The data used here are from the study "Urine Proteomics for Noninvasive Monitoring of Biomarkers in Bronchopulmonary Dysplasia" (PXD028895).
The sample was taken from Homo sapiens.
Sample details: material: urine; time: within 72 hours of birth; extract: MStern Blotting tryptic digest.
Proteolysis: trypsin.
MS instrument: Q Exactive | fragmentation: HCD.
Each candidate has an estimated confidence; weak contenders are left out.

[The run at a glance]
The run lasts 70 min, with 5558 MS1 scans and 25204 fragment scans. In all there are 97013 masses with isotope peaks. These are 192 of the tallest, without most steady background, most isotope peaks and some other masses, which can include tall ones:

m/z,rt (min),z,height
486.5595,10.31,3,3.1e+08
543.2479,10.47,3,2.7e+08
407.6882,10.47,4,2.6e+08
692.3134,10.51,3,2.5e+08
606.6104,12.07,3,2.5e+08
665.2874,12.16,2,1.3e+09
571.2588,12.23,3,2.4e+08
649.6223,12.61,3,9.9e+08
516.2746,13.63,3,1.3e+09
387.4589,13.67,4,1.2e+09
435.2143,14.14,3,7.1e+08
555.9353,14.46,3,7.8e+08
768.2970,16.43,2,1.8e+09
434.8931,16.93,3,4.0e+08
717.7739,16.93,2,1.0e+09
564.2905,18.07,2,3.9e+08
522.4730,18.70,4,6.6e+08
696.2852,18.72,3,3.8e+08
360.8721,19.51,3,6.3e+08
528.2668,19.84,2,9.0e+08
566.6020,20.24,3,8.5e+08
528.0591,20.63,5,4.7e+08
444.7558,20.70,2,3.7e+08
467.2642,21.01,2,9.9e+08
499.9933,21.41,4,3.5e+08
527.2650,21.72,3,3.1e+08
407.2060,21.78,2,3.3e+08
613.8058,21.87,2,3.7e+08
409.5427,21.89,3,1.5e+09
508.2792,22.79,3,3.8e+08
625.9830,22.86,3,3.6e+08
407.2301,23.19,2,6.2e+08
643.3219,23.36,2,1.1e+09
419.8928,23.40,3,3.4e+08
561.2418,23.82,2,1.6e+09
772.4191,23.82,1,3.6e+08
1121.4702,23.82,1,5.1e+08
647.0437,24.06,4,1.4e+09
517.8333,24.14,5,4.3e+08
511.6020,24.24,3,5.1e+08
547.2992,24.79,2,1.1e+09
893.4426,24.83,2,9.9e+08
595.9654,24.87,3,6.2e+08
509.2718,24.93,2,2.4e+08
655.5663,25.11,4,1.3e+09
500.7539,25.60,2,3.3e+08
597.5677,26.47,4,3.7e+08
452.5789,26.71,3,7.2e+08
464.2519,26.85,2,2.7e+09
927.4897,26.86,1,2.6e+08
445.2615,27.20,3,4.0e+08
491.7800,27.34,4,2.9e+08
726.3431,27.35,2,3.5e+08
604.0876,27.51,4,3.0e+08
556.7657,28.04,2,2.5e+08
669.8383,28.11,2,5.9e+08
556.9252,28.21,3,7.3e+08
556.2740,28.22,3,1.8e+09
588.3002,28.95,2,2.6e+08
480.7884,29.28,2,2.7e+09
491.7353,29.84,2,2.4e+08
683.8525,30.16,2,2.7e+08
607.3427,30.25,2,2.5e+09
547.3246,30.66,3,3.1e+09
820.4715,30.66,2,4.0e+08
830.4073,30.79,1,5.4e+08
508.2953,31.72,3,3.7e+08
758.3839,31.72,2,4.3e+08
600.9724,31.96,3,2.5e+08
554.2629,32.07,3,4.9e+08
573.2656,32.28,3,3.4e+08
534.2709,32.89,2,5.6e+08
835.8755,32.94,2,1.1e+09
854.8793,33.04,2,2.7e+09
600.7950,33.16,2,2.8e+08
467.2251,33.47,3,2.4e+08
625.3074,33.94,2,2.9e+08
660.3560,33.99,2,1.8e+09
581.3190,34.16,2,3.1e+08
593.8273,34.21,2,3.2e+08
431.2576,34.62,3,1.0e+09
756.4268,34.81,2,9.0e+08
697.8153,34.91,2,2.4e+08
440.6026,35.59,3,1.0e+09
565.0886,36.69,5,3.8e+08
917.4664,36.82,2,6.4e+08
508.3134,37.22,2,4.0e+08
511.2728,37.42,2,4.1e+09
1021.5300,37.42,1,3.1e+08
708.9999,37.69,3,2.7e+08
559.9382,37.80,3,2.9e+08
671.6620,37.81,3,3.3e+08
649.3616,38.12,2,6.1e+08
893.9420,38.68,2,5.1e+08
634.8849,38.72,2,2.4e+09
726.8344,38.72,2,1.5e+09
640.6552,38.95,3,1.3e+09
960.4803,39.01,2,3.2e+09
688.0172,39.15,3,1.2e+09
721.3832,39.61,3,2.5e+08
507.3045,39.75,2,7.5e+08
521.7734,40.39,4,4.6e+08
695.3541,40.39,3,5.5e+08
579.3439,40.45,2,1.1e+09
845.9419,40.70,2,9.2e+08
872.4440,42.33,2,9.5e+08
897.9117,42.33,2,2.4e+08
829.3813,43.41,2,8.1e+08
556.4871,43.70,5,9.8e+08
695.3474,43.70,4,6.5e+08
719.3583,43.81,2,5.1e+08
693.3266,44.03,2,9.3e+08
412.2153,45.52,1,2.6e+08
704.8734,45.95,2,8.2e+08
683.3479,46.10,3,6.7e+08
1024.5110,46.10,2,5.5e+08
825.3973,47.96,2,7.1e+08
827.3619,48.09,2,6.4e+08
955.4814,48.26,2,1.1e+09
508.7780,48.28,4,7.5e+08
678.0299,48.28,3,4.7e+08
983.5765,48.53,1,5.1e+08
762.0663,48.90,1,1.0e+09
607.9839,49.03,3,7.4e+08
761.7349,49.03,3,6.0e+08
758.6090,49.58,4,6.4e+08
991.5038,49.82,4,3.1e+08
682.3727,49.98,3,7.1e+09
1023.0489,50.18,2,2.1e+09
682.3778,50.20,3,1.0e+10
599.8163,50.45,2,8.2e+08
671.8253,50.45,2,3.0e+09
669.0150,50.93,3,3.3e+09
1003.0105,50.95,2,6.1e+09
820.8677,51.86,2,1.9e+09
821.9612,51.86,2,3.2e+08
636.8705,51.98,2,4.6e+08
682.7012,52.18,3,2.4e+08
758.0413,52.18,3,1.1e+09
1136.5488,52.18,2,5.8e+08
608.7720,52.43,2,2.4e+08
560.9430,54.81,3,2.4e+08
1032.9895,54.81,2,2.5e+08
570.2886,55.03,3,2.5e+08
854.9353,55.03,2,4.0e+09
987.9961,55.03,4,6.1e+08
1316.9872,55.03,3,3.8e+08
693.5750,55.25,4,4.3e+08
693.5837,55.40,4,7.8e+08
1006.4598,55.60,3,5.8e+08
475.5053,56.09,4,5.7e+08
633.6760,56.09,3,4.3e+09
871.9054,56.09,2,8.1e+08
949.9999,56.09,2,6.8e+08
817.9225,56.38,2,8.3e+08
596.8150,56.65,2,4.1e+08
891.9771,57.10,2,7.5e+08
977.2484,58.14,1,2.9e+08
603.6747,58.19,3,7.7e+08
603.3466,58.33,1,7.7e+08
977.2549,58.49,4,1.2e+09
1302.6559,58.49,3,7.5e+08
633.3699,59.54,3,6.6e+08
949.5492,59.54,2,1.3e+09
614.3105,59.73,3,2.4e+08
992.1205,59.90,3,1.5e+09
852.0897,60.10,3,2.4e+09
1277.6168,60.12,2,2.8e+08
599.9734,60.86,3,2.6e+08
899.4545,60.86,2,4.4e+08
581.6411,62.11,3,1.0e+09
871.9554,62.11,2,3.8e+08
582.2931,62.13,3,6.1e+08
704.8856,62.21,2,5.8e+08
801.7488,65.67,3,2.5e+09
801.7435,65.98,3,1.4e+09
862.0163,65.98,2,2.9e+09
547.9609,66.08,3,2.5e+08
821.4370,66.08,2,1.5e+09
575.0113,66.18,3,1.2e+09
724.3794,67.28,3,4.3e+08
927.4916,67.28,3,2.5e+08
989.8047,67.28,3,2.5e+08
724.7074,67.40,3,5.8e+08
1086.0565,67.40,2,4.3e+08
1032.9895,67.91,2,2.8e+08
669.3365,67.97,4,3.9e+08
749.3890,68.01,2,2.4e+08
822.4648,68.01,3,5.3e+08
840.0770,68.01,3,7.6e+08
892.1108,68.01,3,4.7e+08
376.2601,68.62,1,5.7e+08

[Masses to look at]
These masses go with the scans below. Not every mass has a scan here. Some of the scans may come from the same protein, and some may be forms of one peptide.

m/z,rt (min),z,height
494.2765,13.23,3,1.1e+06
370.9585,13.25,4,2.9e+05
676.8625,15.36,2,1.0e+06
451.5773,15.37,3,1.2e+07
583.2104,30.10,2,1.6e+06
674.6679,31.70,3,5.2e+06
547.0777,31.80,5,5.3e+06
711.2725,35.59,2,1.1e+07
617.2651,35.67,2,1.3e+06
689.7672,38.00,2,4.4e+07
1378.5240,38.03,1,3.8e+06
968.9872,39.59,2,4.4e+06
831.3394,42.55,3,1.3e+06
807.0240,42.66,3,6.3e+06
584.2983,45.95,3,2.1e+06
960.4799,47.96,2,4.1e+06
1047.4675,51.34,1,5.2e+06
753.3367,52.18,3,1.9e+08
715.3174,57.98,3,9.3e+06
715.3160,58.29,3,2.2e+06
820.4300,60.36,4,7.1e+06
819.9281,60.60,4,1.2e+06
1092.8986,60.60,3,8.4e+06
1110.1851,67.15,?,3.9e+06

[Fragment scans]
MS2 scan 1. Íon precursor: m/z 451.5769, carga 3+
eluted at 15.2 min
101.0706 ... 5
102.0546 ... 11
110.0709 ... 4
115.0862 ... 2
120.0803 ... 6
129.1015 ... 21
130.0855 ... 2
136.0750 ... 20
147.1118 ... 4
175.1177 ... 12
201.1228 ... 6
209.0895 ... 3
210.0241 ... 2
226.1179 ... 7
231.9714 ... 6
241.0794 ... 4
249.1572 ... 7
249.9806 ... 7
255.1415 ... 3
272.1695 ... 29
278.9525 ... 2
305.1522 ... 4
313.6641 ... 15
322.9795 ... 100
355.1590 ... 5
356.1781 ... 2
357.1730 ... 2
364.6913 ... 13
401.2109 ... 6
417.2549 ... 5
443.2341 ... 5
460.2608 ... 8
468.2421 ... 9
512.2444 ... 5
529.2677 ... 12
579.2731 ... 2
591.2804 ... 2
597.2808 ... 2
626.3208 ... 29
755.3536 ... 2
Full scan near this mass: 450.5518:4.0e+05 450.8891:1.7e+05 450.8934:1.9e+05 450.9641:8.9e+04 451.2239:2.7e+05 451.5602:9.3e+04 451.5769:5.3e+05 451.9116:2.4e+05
Marked peaks: y1 +R = 175.1177, y2 +P = 272.1695, y3 +E = 401.2109, y4 +Q = 529.2677, y5 +P = 626.3208, y5++ = 313.6641, y2-NH3 = 255.1415, y4-NH3 = 512.2444, y5-NH3++ = 305.1522, b8-NH3++ = 468.2421, int(QEP) = 355.1590, int(DLQ) = 357.1730, immonium Q = 101.0706, immonium E = 102.0546
Sequence: LKDLQEPQEPR, firm, 99%
From: Guanylin (GUCA2A, Q02747)

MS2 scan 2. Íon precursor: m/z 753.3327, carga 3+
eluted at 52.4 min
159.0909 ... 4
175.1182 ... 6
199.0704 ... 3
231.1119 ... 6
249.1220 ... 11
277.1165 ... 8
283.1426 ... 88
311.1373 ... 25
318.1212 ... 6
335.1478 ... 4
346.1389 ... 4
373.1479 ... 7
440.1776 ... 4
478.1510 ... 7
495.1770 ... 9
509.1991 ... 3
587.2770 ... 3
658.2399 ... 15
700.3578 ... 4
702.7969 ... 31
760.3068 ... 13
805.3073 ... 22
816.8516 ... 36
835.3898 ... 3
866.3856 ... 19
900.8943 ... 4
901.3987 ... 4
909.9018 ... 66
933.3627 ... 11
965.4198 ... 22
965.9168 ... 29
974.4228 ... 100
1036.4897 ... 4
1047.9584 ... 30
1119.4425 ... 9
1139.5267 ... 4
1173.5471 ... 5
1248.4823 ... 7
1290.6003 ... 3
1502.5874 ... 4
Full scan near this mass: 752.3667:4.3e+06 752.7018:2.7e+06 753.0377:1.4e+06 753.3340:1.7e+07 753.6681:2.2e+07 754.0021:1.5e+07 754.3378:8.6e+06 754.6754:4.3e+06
Marked peaks: y1 +R = 175.1182, y2 +C(+57.02) = 335.1478, y3 +C(+57.02) = 495.1770, y4 +Y = 658.2399, y5 +F = 805.3073, y6 +Q = 933.3627, y7 +W = 1119.4425, y8 +E = 1248.4823, y9++ +R = 702.7969, y10++ +D = 760.3068, y11++ +L = 816.8516, y12++ +V = 866.3856, y13++ +S = 909.9018, y14++ +E = 974.4228, y15++ +F = 1047.9584, b2 +YF = 311.1373, b3 +E = 440.1776, b9 = 1139.5267, y2-NH3 = 318.1212, y3-NH3 = 478.1510, y10-NH3 = 1502.5874, y13-H2O++ = 900.8943, y14-H2O++ = 965.4198, y14-NH3++ = 965.9168, b4-H2O = 509.1991, a2 = 283.1426, int(FE-CO) = 249.1220, int(FE) = 277.1165, immonium W = 159.0909, y13-H2O++ isotope = 901.3987
Sequence: YFESVLDREWQFYC(+57.02)C(+57.02)R, firm, 99%
From: Dermatopontin (DPT, Q07507)

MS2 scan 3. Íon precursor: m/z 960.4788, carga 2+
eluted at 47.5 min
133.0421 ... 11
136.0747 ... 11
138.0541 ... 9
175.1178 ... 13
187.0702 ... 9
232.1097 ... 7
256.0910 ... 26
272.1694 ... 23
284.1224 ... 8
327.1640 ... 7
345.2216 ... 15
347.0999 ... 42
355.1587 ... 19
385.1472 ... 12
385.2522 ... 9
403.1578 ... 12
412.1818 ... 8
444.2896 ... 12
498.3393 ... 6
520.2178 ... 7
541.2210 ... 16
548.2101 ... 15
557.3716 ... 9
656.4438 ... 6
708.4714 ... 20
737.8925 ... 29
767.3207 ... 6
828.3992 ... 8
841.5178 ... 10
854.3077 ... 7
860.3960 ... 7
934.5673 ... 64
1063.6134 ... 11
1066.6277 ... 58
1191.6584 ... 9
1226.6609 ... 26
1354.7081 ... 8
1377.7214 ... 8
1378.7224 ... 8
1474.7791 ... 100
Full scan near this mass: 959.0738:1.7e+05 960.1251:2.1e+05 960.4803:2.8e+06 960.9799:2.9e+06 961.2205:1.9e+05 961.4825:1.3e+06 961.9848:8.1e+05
Marked peaks: y1 +R = 175.1178, y2 +P = 272.1694, y3 +I = 385.2522, y4 +L = 498.3393, y6 +PI = 708.4714, y8 +PE = 934.5673, y9 +E = 1063.6134, y10 +Q = 1191.6584, y12 +GE = 1377.7214, y13 +P = 1474.7791, y13++ = 737.8925, b2 +GE = 187.0702, b3 +C(+57.02) = 347.0999, int(PGE) = 284.1224, int(QEP) = 355.1587, int(PGEQ) = 412.1818, int(PGEQE) = 541.2210, immonium C(cam) = 133.0421, y12 isotope = 1378.7224
Sequence: GEC(+57.02)VPGEQEPEPILIPR, good, 90%
From: Protein AMBP (AMBP, P02760)

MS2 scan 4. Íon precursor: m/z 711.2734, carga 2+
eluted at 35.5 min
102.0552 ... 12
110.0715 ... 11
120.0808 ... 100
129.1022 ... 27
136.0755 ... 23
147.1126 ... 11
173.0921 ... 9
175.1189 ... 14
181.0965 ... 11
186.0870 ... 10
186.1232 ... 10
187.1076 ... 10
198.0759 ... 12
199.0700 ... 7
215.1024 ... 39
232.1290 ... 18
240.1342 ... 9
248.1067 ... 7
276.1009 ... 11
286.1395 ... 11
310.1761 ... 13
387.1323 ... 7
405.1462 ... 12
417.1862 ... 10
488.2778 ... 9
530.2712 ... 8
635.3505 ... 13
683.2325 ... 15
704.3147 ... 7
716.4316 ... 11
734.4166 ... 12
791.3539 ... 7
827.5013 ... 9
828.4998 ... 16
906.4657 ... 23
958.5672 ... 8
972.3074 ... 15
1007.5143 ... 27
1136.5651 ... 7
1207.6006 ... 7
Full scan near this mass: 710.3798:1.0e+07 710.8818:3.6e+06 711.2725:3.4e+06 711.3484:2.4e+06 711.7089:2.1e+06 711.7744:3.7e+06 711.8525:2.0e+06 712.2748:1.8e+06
Marked peaks: y2 +NV = 232.1290, b2 +(+43.01)-MT = 276.1009, b3 +E = 405.1462, b5 +YD = 683.2325, b7 +C(+57.02)E = 972.3074, y2-NH3 = 215.1024, y3-NH3 = 286.1395, b3-H2O = 387.1323, a2 = 248.1067, int(AN) = 186.0870, immonium E = 102.0552, immonium F = 120.0808, immonium Y = 136.0755
Sequence: (+43.01)-MTEYDC(+57.02)EFANV, good, 85%
From: Dermatopontin (DPT, Q07507)

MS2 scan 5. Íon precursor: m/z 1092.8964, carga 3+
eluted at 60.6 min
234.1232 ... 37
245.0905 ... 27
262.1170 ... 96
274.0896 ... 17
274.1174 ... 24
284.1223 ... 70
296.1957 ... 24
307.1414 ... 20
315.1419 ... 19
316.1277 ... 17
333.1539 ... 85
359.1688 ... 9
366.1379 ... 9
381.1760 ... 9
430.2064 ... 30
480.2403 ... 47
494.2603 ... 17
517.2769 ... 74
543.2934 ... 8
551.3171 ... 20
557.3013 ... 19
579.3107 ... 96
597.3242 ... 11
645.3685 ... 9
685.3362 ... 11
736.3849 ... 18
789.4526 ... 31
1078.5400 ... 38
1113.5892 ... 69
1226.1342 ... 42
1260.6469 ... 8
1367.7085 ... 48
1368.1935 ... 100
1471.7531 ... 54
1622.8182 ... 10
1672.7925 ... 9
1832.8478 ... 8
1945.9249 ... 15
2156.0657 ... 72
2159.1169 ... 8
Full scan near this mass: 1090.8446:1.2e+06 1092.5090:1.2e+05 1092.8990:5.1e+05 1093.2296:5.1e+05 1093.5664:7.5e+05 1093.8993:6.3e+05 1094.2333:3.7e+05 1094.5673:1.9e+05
Marked peaks: y2 +C(+57.02)K = 307.1414, y4 +PL = 517.2769, y5 +K = 645.3685, y9 = 1113.5892, y9++ = 557.3013, y10 +F = 1260.6469, y12 +PN = 1471.7531, y12++ = 736.3849, y15 +C(+57.02)SN = 1832.8478, y16 +L = 1945.9249, y18 +PI = 2156.0657, y18++ = 1078.5400, y21++ +PVV = 1226.1342, y24++ +PGE = 1367.7085, b2 +NF = 262.1170, b3 +A = 333.1539, b4 +P = 430.2064, b5 +I = 543.2934, b2-NH3 = 245.0905, b3-H2O = 315.1419, b3-NH3 = 316.1277, a2 = 234.1232, int(PGE) = 284.1223, int(PVV) = 296.1957, int(PNF) = 359.1688, int(PGEP) = 381.1760, int(PGEPV) = 480.2403, int(PIPGE) = 494.2603, int(PGEPVV) = 579.3107, int(PEELK) = 597.3242
Sequence: NFAPIPGEPVVPILC(+57.02)SNPNFPEELKPLC(+57.02)K, firm, 99%
From: Guanylin (GUCA2A, Q02747)

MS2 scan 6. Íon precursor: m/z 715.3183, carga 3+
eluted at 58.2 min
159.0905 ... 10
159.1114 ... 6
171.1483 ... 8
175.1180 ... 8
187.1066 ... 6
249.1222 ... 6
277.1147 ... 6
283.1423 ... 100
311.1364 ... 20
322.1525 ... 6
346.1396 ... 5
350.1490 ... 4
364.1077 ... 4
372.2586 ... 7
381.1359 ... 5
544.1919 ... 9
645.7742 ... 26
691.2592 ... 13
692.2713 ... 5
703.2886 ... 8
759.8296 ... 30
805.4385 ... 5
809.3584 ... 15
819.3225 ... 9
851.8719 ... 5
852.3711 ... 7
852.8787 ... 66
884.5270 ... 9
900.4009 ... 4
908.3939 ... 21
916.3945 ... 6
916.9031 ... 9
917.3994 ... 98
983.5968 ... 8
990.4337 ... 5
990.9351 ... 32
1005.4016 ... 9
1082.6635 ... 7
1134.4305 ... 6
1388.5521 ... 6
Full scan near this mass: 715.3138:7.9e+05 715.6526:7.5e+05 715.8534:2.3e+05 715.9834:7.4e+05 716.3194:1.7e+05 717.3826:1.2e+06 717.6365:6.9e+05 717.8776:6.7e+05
Against scan 2, the neutral mass is about 114.04 Da lighter. The peaks in common include scan 2's b2 and y1. Moved by the same mass: scan 2's y3 to 381.1359, y4 to 544.1919, y5 to 691.2592, y6 to 819.3225, y7 to 1005.4016.
Marked peaks: y1 +R = 175.1180, y3 +CC = 381.1359, y4 +Y = 544.1919, y5 +F = 691.2592, y5++ = 346.1396, y6 +Q = 819.3225, y7 +W = 1005.4016, y8 +E = 1134.4305, y9++ +R = 645.7742, y10++ +D = 703.2886, y11++ +L = 759.8296, y12++ +V = 809.3584, y13++ +S = 852.8787, y14++ +E = 917.3994, y15++ +F = 990.9351, b2 +YF = 311.1364, y3-NH3 = 364.1077, y10-NH3 = 1388.5521, y14-H2O++ = 908.3939, a2 = 283.1423, int(SV-CO) = 159.1114, int(SV) = 187.1066, int(FE-CO) = 249.1222, int(FE) = 277.1147, immonium W = 159.0905
Sequence: YFESVLDREWQFYCCR, firm, 99%
From: Dermatopontin (DPT, Q07507)

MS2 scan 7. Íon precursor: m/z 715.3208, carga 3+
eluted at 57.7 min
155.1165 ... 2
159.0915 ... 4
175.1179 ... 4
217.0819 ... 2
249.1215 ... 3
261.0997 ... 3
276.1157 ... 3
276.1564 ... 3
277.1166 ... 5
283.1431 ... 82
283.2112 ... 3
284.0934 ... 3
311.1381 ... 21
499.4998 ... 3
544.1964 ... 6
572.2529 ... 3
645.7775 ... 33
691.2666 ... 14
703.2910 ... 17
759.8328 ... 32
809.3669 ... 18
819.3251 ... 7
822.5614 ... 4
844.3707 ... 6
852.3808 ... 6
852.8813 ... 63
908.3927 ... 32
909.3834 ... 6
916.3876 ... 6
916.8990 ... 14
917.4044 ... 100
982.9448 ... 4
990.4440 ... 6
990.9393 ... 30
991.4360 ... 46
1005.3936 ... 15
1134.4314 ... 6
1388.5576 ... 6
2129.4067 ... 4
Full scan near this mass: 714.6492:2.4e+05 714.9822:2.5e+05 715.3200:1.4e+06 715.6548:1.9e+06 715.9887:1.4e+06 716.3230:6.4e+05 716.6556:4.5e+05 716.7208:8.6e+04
Same precursor as scan 6. Recurring here: scan 6's y6, y9++, y10++, y11++, y12++, y13++, y14++ and y15++.
Marked peaks: y1 +R = 175.1179, y4 +YCC = 544.1964, y5 +F = 691.2666, y6 +Q = 819.3251, y9++ +REW = 645.7775, y10++ +D = 703.2910, y11++ +L = 759.8328, y12++ +V = 809.3669, y13++ +S = 852.8813, y14++ +E = 917.4044, y15++ +F = 990.9393, b2 +YF = 311.1381, y2-NH3 = 261.0997, y10-NH3 = 1388.5576, y13-NH3++ = 844.3707, y14-H2O++ = 908.3927, a2 = 283.1431, int(ES) = 217.0819, int(FE-CO) = 249.1215, int(FE) = 277.1166, immonium W = 159.0915, y15++ isotope = 991.4360
Sequence: YFESVLDREWQFYCCR, firm, 99%
From: Dermatopontin (DPT, Q07507)

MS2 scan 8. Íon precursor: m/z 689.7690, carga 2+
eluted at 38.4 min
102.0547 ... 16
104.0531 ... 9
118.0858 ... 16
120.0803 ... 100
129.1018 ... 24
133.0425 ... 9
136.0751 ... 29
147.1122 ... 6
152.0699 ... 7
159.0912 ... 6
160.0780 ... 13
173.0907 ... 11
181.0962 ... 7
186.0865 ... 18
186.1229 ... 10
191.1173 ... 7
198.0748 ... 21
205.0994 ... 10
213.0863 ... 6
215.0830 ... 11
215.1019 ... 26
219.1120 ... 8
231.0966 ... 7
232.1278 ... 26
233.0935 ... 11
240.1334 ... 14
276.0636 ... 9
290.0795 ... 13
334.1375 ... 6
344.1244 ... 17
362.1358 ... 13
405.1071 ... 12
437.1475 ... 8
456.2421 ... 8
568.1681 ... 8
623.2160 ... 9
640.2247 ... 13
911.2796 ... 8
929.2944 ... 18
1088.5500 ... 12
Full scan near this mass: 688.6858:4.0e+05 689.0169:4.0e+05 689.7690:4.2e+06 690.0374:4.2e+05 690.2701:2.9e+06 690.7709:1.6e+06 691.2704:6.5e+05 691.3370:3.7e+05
Against scan 4, the neutral mass is about 43.01 Da lighter. Shared peaks include that scan's y2. Shifted by that mass: scan 4's b2 to 233.0935, b3 to 362.1358, b5 to 640.2247, b7 to 929.2944.
Marked peaks: y1 +V = 118.0858, y2 +N = 232.1278, b2 +MT = 233.0935, b3 +E = 362.1358, b5 +YD = 640.2247, b7 +C(+57.02)E = 929.2944, y2-NH3 = 215.1019, b2-H2O = 215.0830, b3-H2O = 344.1244, b7-H2O = 911.2796, a2 = 205.0994, a3 = 334.1375, int(AN) = 186.0865, int(FA-CO) = 191.1173, int(TE-H2O) = 213.0863, int(FA) = 219.1120, int(TE) = 231.0966, int(DC(+57.02)) = 276.0636, int(C(+57.02)E) = 290.0795, int(DC(+57.02)E) = 405.1071, int(C(+57.02)EF) = 437.1475, int(EYDC(+57.02)) = 568.1681, immonium E = 102.0547, immonium M = 104.0531, immonium F = 120.0803, immonium C(cam) = 133.0425, immonium Y = 136.0751
Sequence: MTEYDC(+57.02)EFANV, firm, 99%
From: Dermatopontin (DPT, Q07507)

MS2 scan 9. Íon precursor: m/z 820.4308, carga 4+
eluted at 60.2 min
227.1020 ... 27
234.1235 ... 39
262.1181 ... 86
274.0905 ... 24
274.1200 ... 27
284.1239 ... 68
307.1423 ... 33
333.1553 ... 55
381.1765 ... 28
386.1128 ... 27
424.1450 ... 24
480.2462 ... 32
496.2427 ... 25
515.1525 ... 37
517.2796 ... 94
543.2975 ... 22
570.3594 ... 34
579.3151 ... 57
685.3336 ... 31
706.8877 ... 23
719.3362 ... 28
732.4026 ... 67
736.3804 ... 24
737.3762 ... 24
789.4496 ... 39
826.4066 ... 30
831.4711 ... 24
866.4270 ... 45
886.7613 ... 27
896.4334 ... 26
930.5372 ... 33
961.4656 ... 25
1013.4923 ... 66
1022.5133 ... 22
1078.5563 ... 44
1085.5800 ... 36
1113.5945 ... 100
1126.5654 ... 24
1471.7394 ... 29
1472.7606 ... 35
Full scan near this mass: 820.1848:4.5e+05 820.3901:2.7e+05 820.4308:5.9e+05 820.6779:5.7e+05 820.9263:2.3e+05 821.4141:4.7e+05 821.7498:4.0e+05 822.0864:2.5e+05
Marked peaks: y2 +C(+57.02)K = 307.1423, y4 +PL = 517.2796, y9 = 1113.5945, y12 +PNF = 1471.7394, y12++ = 736.3804, y18++ = 1078.5563, y26++ = 1472.7606, b2 +NF = 262.1181, b3 +A = 333.1553, b5 +PI = 543.2975, b8 +PGE = 826.4066, a2 = 234.1235, int(PGE) = 284.1239, int(PGEP) = 381.1765, int(PGEPV) = 480.2462, int(PGEPVV) = 579.3151, int(PILC(+57.02)SN) = 685.3336
Sequence: NFAPIPGEPVVPILC(+57.02)SNPNFPEELKPLC(+57.02)K via the M+2 peak, good, 90%
From: Guanylin (GUCA2A, Q02747)

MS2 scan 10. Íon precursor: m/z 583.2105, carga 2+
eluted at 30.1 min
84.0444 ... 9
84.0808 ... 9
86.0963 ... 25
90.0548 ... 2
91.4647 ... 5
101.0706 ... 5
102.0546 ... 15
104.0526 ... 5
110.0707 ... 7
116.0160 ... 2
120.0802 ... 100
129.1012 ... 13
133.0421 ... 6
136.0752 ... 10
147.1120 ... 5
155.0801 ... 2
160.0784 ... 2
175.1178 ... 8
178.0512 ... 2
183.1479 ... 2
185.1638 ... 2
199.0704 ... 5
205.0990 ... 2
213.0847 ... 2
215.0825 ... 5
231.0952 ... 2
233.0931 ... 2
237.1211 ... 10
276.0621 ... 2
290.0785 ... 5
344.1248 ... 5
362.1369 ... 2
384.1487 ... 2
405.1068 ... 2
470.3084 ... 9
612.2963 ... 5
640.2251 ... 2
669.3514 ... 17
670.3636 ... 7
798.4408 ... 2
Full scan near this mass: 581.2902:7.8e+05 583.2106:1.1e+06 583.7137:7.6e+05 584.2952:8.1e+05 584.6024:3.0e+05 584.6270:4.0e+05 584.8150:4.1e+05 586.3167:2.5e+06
Against scan 8, the neutral mass is about 213.12 Da lighter. The peaks in common include that scan's b2, b3 and b5.
Marked peaks: y1 +A = 90.0548, y2 +F = 237.1211, b2 +MT = 233.0931, b3 +E = 362.1369, b5 +YD = 640.2251, b2-H2O = 215.0825, b3-H2O = 344.1248, a2 = 205.0990, int(TE-H2O) = 213.0847, int(TE) = 231.0952, int(DC(+57.02)) = 276.0621, int(C(+57.02)E) = 290.0785, int(DC(+57.02)E) = 405.1068, immonium E-H2O = 84.0444, immonium E = 102.0546, immonium M = 104.0526, immonium F = 120.0802, immonium C(cam) = 133.0421, immonium Y = 136.0752
Sequence: MTEYDC(+57.02)EFA, fair, 75%
From: Dermatopontin (DPT, Q07507), if the peptide is right

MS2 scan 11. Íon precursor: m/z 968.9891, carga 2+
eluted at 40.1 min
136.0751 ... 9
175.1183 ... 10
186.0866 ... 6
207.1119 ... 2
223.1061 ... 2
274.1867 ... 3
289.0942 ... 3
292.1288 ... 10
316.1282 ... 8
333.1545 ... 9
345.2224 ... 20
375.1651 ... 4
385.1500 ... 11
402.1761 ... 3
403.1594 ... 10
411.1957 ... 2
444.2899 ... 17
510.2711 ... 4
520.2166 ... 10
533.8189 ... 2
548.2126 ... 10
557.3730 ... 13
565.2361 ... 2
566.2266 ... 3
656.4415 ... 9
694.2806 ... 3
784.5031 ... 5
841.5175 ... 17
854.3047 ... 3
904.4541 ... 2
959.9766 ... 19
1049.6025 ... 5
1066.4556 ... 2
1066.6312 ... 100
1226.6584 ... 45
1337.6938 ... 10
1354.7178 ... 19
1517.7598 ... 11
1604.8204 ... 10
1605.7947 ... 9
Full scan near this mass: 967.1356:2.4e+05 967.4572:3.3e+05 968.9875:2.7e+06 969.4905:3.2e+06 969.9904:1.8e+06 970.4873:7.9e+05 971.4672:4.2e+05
Marked peaks: y1 +R = 175.1183, y2 +V = 274.1867, y3 +A = 345.2224, y4 +V = 444.2899, y5 +I = 557.3730, y6 +V = 656.4415, y7 +Q = 784.5031, y8 +G = 841.5175, y10 +PQ = 1066.6312, y10++ = 533.8189, y11 +C(+57.02) = 1226.6584, y12 +Q = 1354.7178, y14 +SY = 1604.8204, b2 +QG = 186.0866, b3 +F = 333.1545, y10-NH3 = 1049.6025, y12-NH3 = 1337.6938, b3-NH3 = 316.1282, b4-H2O = 402.1761, b4-NH3 = 403.1594, b5-H2O = 565.2361, b5-NH3 = 566.2266, b6-NH3 = 694.2806, b7-NH3 = 854.3047, p-H2O++ = 959.9766, int(QC(+57.02)) = 289.0942, int(YQ) = 292.1288, int(PQGQ) = 411.1957, immonium Y = 136.0751
Sequence: QGFSYQC(+57.02)PQGQVIVAVR, firm, 99%
From: Dermatopontin (DPT, Q07507)

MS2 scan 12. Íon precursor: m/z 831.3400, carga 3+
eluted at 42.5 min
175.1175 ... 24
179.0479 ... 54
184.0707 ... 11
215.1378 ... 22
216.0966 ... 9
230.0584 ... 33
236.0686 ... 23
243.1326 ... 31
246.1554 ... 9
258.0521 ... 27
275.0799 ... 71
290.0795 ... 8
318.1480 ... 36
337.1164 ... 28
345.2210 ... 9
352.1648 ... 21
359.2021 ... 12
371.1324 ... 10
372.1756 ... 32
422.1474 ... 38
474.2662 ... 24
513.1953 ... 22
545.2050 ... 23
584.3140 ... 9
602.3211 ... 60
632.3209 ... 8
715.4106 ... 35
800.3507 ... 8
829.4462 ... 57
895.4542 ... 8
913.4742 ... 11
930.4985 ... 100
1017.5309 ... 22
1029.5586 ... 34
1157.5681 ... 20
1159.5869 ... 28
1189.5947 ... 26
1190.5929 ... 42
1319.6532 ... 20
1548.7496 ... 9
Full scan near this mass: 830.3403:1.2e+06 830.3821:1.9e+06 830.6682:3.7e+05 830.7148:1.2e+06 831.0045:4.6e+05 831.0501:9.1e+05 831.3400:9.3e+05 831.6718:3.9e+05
Marked peaks: y1 +C(+57.02) = 179.0479, y2 +G = 236.0686, y3 +T = 337.1164, b2 +LE = 243.1326, b3 +E = 372.1756, a2 = 215.1378
Sequence: LEEIAEDPGTC(+57.02)EIC(+57.02)AYAAC(+57.02)TGC(+57.02) via the M+2 peak, tentative, 60%
From: Guanylin (GUCA2A, Q02747), if the peptide is right

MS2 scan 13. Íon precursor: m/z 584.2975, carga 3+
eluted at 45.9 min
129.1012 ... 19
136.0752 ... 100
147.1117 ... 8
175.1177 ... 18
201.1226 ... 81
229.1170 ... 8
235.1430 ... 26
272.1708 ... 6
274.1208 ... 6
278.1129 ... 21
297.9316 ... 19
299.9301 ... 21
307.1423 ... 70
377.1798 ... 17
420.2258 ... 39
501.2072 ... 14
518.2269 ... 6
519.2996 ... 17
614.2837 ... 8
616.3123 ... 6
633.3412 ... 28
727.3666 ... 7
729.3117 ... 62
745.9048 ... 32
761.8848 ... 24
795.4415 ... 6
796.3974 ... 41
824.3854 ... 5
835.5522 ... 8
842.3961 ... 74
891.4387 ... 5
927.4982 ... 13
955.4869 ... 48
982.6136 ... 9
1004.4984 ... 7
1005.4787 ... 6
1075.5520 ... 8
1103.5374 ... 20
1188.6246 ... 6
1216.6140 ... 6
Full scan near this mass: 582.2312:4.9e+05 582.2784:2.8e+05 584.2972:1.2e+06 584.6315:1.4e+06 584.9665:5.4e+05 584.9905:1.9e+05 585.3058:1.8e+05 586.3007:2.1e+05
Marked peaks: y1 +K = 147.1117, y2 +C(+57.02) = 307.1423, y3 +I = 420.2258, y4 +V = 519.2996, y5 +N = 633.3412, y6 +Y = 796.3974, y13++ = 761.8848, b2 +DL = 229.1170, b6 = 614.2837, b7 +D = 729.3117, b8 +L = 842.3961, b9 +L = 955.4869, y1-H2O = 129.1012, y5-NH3 = 616.3123, b8-H2O = 824.3854, a2 = 201.1226, int(IC(+57.02)) = 274.1208, int(YN) = 278.1129, int(YNV) = 377.1798, immonium Y = 136.0752
Sequence: DLGGRDDLLYNVIC(+57.02)K, firm, 99%
From: Ephrin type-B receptor 3 (EPHB3, P54753)

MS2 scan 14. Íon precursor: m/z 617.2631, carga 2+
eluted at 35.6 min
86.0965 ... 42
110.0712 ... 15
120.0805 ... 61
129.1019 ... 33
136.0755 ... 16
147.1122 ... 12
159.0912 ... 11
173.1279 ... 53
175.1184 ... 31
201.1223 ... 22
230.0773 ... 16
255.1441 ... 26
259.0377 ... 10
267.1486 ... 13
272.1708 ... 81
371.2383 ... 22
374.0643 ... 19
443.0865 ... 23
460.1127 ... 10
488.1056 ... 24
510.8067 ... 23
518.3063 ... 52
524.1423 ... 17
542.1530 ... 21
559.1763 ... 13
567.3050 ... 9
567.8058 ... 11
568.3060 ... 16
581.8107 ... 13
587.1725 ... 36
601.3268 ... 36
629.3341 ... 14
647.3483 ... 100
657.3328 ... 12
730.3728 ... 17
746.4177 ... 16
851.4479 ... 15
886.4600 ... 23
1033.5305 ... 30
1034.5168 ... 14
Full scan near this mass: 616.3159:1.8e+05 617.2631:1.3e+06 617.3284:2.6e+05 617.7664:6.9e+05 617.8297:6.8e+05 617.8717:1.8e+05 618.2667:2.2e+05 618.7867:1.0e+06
Marked peaks: y1 +R = 175.1184, y2 +P = 272.1708, y3 +V = 371.2383, y4 +F = 518.3063, y5 +E = 647.3483, y6 +V = 746.4177, b2 +C(+39.99)D = 259.0377, b3 +D = 374.0643, b4 +N = 488.1056, b5 +V = 587.1725, y2-NH3 = 255.1441, y5-H2O = 629.3341, a4 = 460.1127, a5 = 559.1763, int(DN) = 230.0773, immonium F = 120.0805
Sequence: C(+39.99)DDNVEFVPR, fair, 75%
From: Ephrin type-B receptor 3 (EPHB3, P54753) (or a close relative), if the peptide is right

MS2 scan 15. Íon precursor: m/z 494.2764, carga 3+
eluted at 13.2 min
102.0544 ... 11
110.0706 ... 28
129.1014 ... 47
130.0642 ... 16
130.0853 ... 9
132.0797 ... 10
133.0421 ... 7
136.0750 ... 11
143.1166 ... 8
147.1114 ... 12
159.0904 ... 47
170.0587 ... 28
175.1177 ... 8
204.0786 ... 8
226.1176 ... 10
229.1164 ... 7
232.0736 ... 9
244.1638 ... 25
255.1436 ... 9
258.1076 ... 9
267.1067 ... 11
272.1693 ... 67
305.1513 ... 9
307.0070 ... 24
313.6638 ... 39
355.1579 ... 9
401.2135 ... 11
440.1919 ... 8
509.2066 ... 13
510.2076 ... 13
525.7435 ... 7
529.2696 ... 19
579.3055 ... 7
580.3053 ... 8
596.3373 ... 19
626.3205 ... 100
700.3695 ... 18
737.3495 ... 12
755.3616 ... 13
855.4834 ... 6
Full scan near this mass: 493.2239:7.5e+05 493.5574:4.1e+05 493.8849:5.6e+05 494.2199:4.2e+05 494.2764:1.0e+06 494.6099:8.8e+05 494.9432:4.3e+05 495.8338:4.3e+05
Relative to scan 1, the neutral mass is about 128.10 Da heavier. Shared peaks include scan 1's y1, y2, y3, y4, y5 and y5++.
Marked peaks: y1 +R = 175.1177, y2 +P = 272.1693, y3 +E = 401.2135, y4 +Q = 529.2696, y5 +P = 626.3205, y5++ = 313.6638, y6 +E = 755.3616, b7 = 855.4834, y2-NH3 = 255.1436, y5-NH3++ = 305.1513, y6-H2O = 737.3495, int(PQ) = 226.1176, int(DL) = 229.1164, int(QE) = 258.1076, int(QEP) = 355.1579, immonium E = 102.0544
Sequence: KLKDLQEPQEPR, firm, 99%
From: Guanylin (GUCA2A, Q02747)

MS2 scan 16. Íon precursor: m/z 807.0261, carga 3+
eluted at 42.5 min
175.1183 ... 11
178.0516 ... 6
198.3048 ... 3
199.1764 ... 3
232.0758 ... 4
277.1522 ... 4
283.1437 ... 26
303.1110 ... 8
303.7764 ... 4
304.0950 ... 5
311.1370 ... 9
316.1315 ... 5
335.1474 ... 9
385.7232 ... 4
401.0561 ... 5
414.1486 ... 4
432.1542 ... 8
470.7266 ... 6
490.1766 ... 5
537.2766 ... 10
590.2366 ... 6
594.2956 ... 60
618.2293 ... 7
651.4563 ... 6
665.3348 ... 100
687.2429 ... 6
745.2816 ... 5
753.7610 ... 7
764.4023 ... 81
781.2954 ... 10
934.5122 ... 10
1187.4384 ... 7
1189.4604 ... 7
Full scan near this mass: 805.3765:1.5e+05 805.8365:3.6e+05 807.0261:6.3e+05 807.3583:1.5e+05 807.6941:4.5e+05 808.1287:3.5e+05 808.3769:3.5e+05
Marked peaks: y1 +R = 175.1183, y4 +FQS = 537.2766, y5 +G = 594.2956, y6 +A = 665.3348, y7 +V = 764.4023, y9 +GL = 934.5122, b3 +(+43.01)-AGM = 303.1110, b4 +E = 432.1542, b5 +W = 618.2293, b6 +Y = 781.2954, a5 = 590.2366
Sequence: (+43.01)-AGMEWYQTC(+57.02)SNNGLVAGFQSR, fair, 80%
From: Dermatopontin (DPT, Q07507), if the peptide is right

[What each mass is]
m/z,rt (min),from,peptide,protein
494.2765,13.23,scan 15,KLKDLQEPQEPR,GUCA2A
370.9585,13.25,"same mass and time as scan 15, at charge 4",KLKDLQEPQEPR,GUCA2A
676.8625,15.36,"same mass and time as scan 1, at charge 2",LKDLQEPQEPR,GUCA2A
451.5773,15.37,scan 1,LKDLQEPQEPR,GUCA2A
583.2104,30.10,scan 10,MTEYDC(+57.02)EFA (uncertain),"DPT, if the peptide is right"
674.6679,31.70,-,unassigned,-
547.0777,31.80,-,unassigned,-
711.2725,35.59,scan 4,(+43.01)-MTEYDC(+57.02)EFANV,DPT
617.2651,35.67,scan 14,C(+39.99)DDNVEFVPR (uncertain),"EPHB3 (or a close relative), if the peptide is right"
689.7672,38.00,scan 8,MTEYDC(+57.02)EFANV,DPT
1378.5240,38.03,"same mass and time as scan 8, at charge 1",MTEYDC(+57.02)EFANV,DPT
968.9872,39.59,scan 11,QGFSYQC(+57.02)PQGQVIVAVR,DPT
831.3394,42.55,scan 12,LEEIAEDPGTC(+57.02)EIC(+57.02)AYAAC(+57.02)TGC(+57.02) via the M+2 peak (uncertain),"GUCA2A, if the peptide is right"
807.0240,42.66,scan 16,(+43.01)-AGMEWYQTC(+57.02)SNNGLVAGFQSR (uncertain),"DPT, if the peptide is right"
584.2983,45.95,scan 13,DLGGRDDLLYNVIC(+57.02)K,EPHB3
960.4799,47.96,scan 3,GEC(+57.02)VPGEQEPEPILIPR,AMBP
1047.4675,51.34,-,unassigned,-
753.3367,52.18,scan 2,YFESVLDREWQFYC(+57.02)C(+57.02)R,DPT
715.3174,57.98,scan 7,YFESVLDREWQFYCCR,DPT
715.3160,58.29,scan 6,YFESVLDREWQFYCCR,DPT
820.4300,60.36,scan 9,NFAPIPGEPVVPILC(+57.02)SNPNFPEELKPLC(+57.02)K via the M+2 peak,GUCA2A
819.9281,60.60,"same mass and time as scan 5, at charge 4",NFAPIPGEPVVPILC(+57.02)SNPNFPEELKPLC(+57.02)K,GUCA2A
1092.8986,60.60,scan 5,NFAPIPGEPVVPILC(+57.02)SNPNFPEELKPLC(+57.02)K,GUCA2A
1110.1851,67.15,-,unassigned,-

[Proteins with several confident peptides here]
- Scans 1, 5, 9 and 15: 3 peptides of Guanylin (GUCA2A, Q02747). These scans cover residues 38-49 and 55-83 of its 115 residues. Scan 12 may belong here too.
- Scans 2, 4, 6, 7, 8 and 11: 3 peptides of Dermatopontin (DPT, Q07507). These scans cover residues 44-60, 119-134 and 191-201 of its 201 residues. Scans 10 and 16 may belong here too.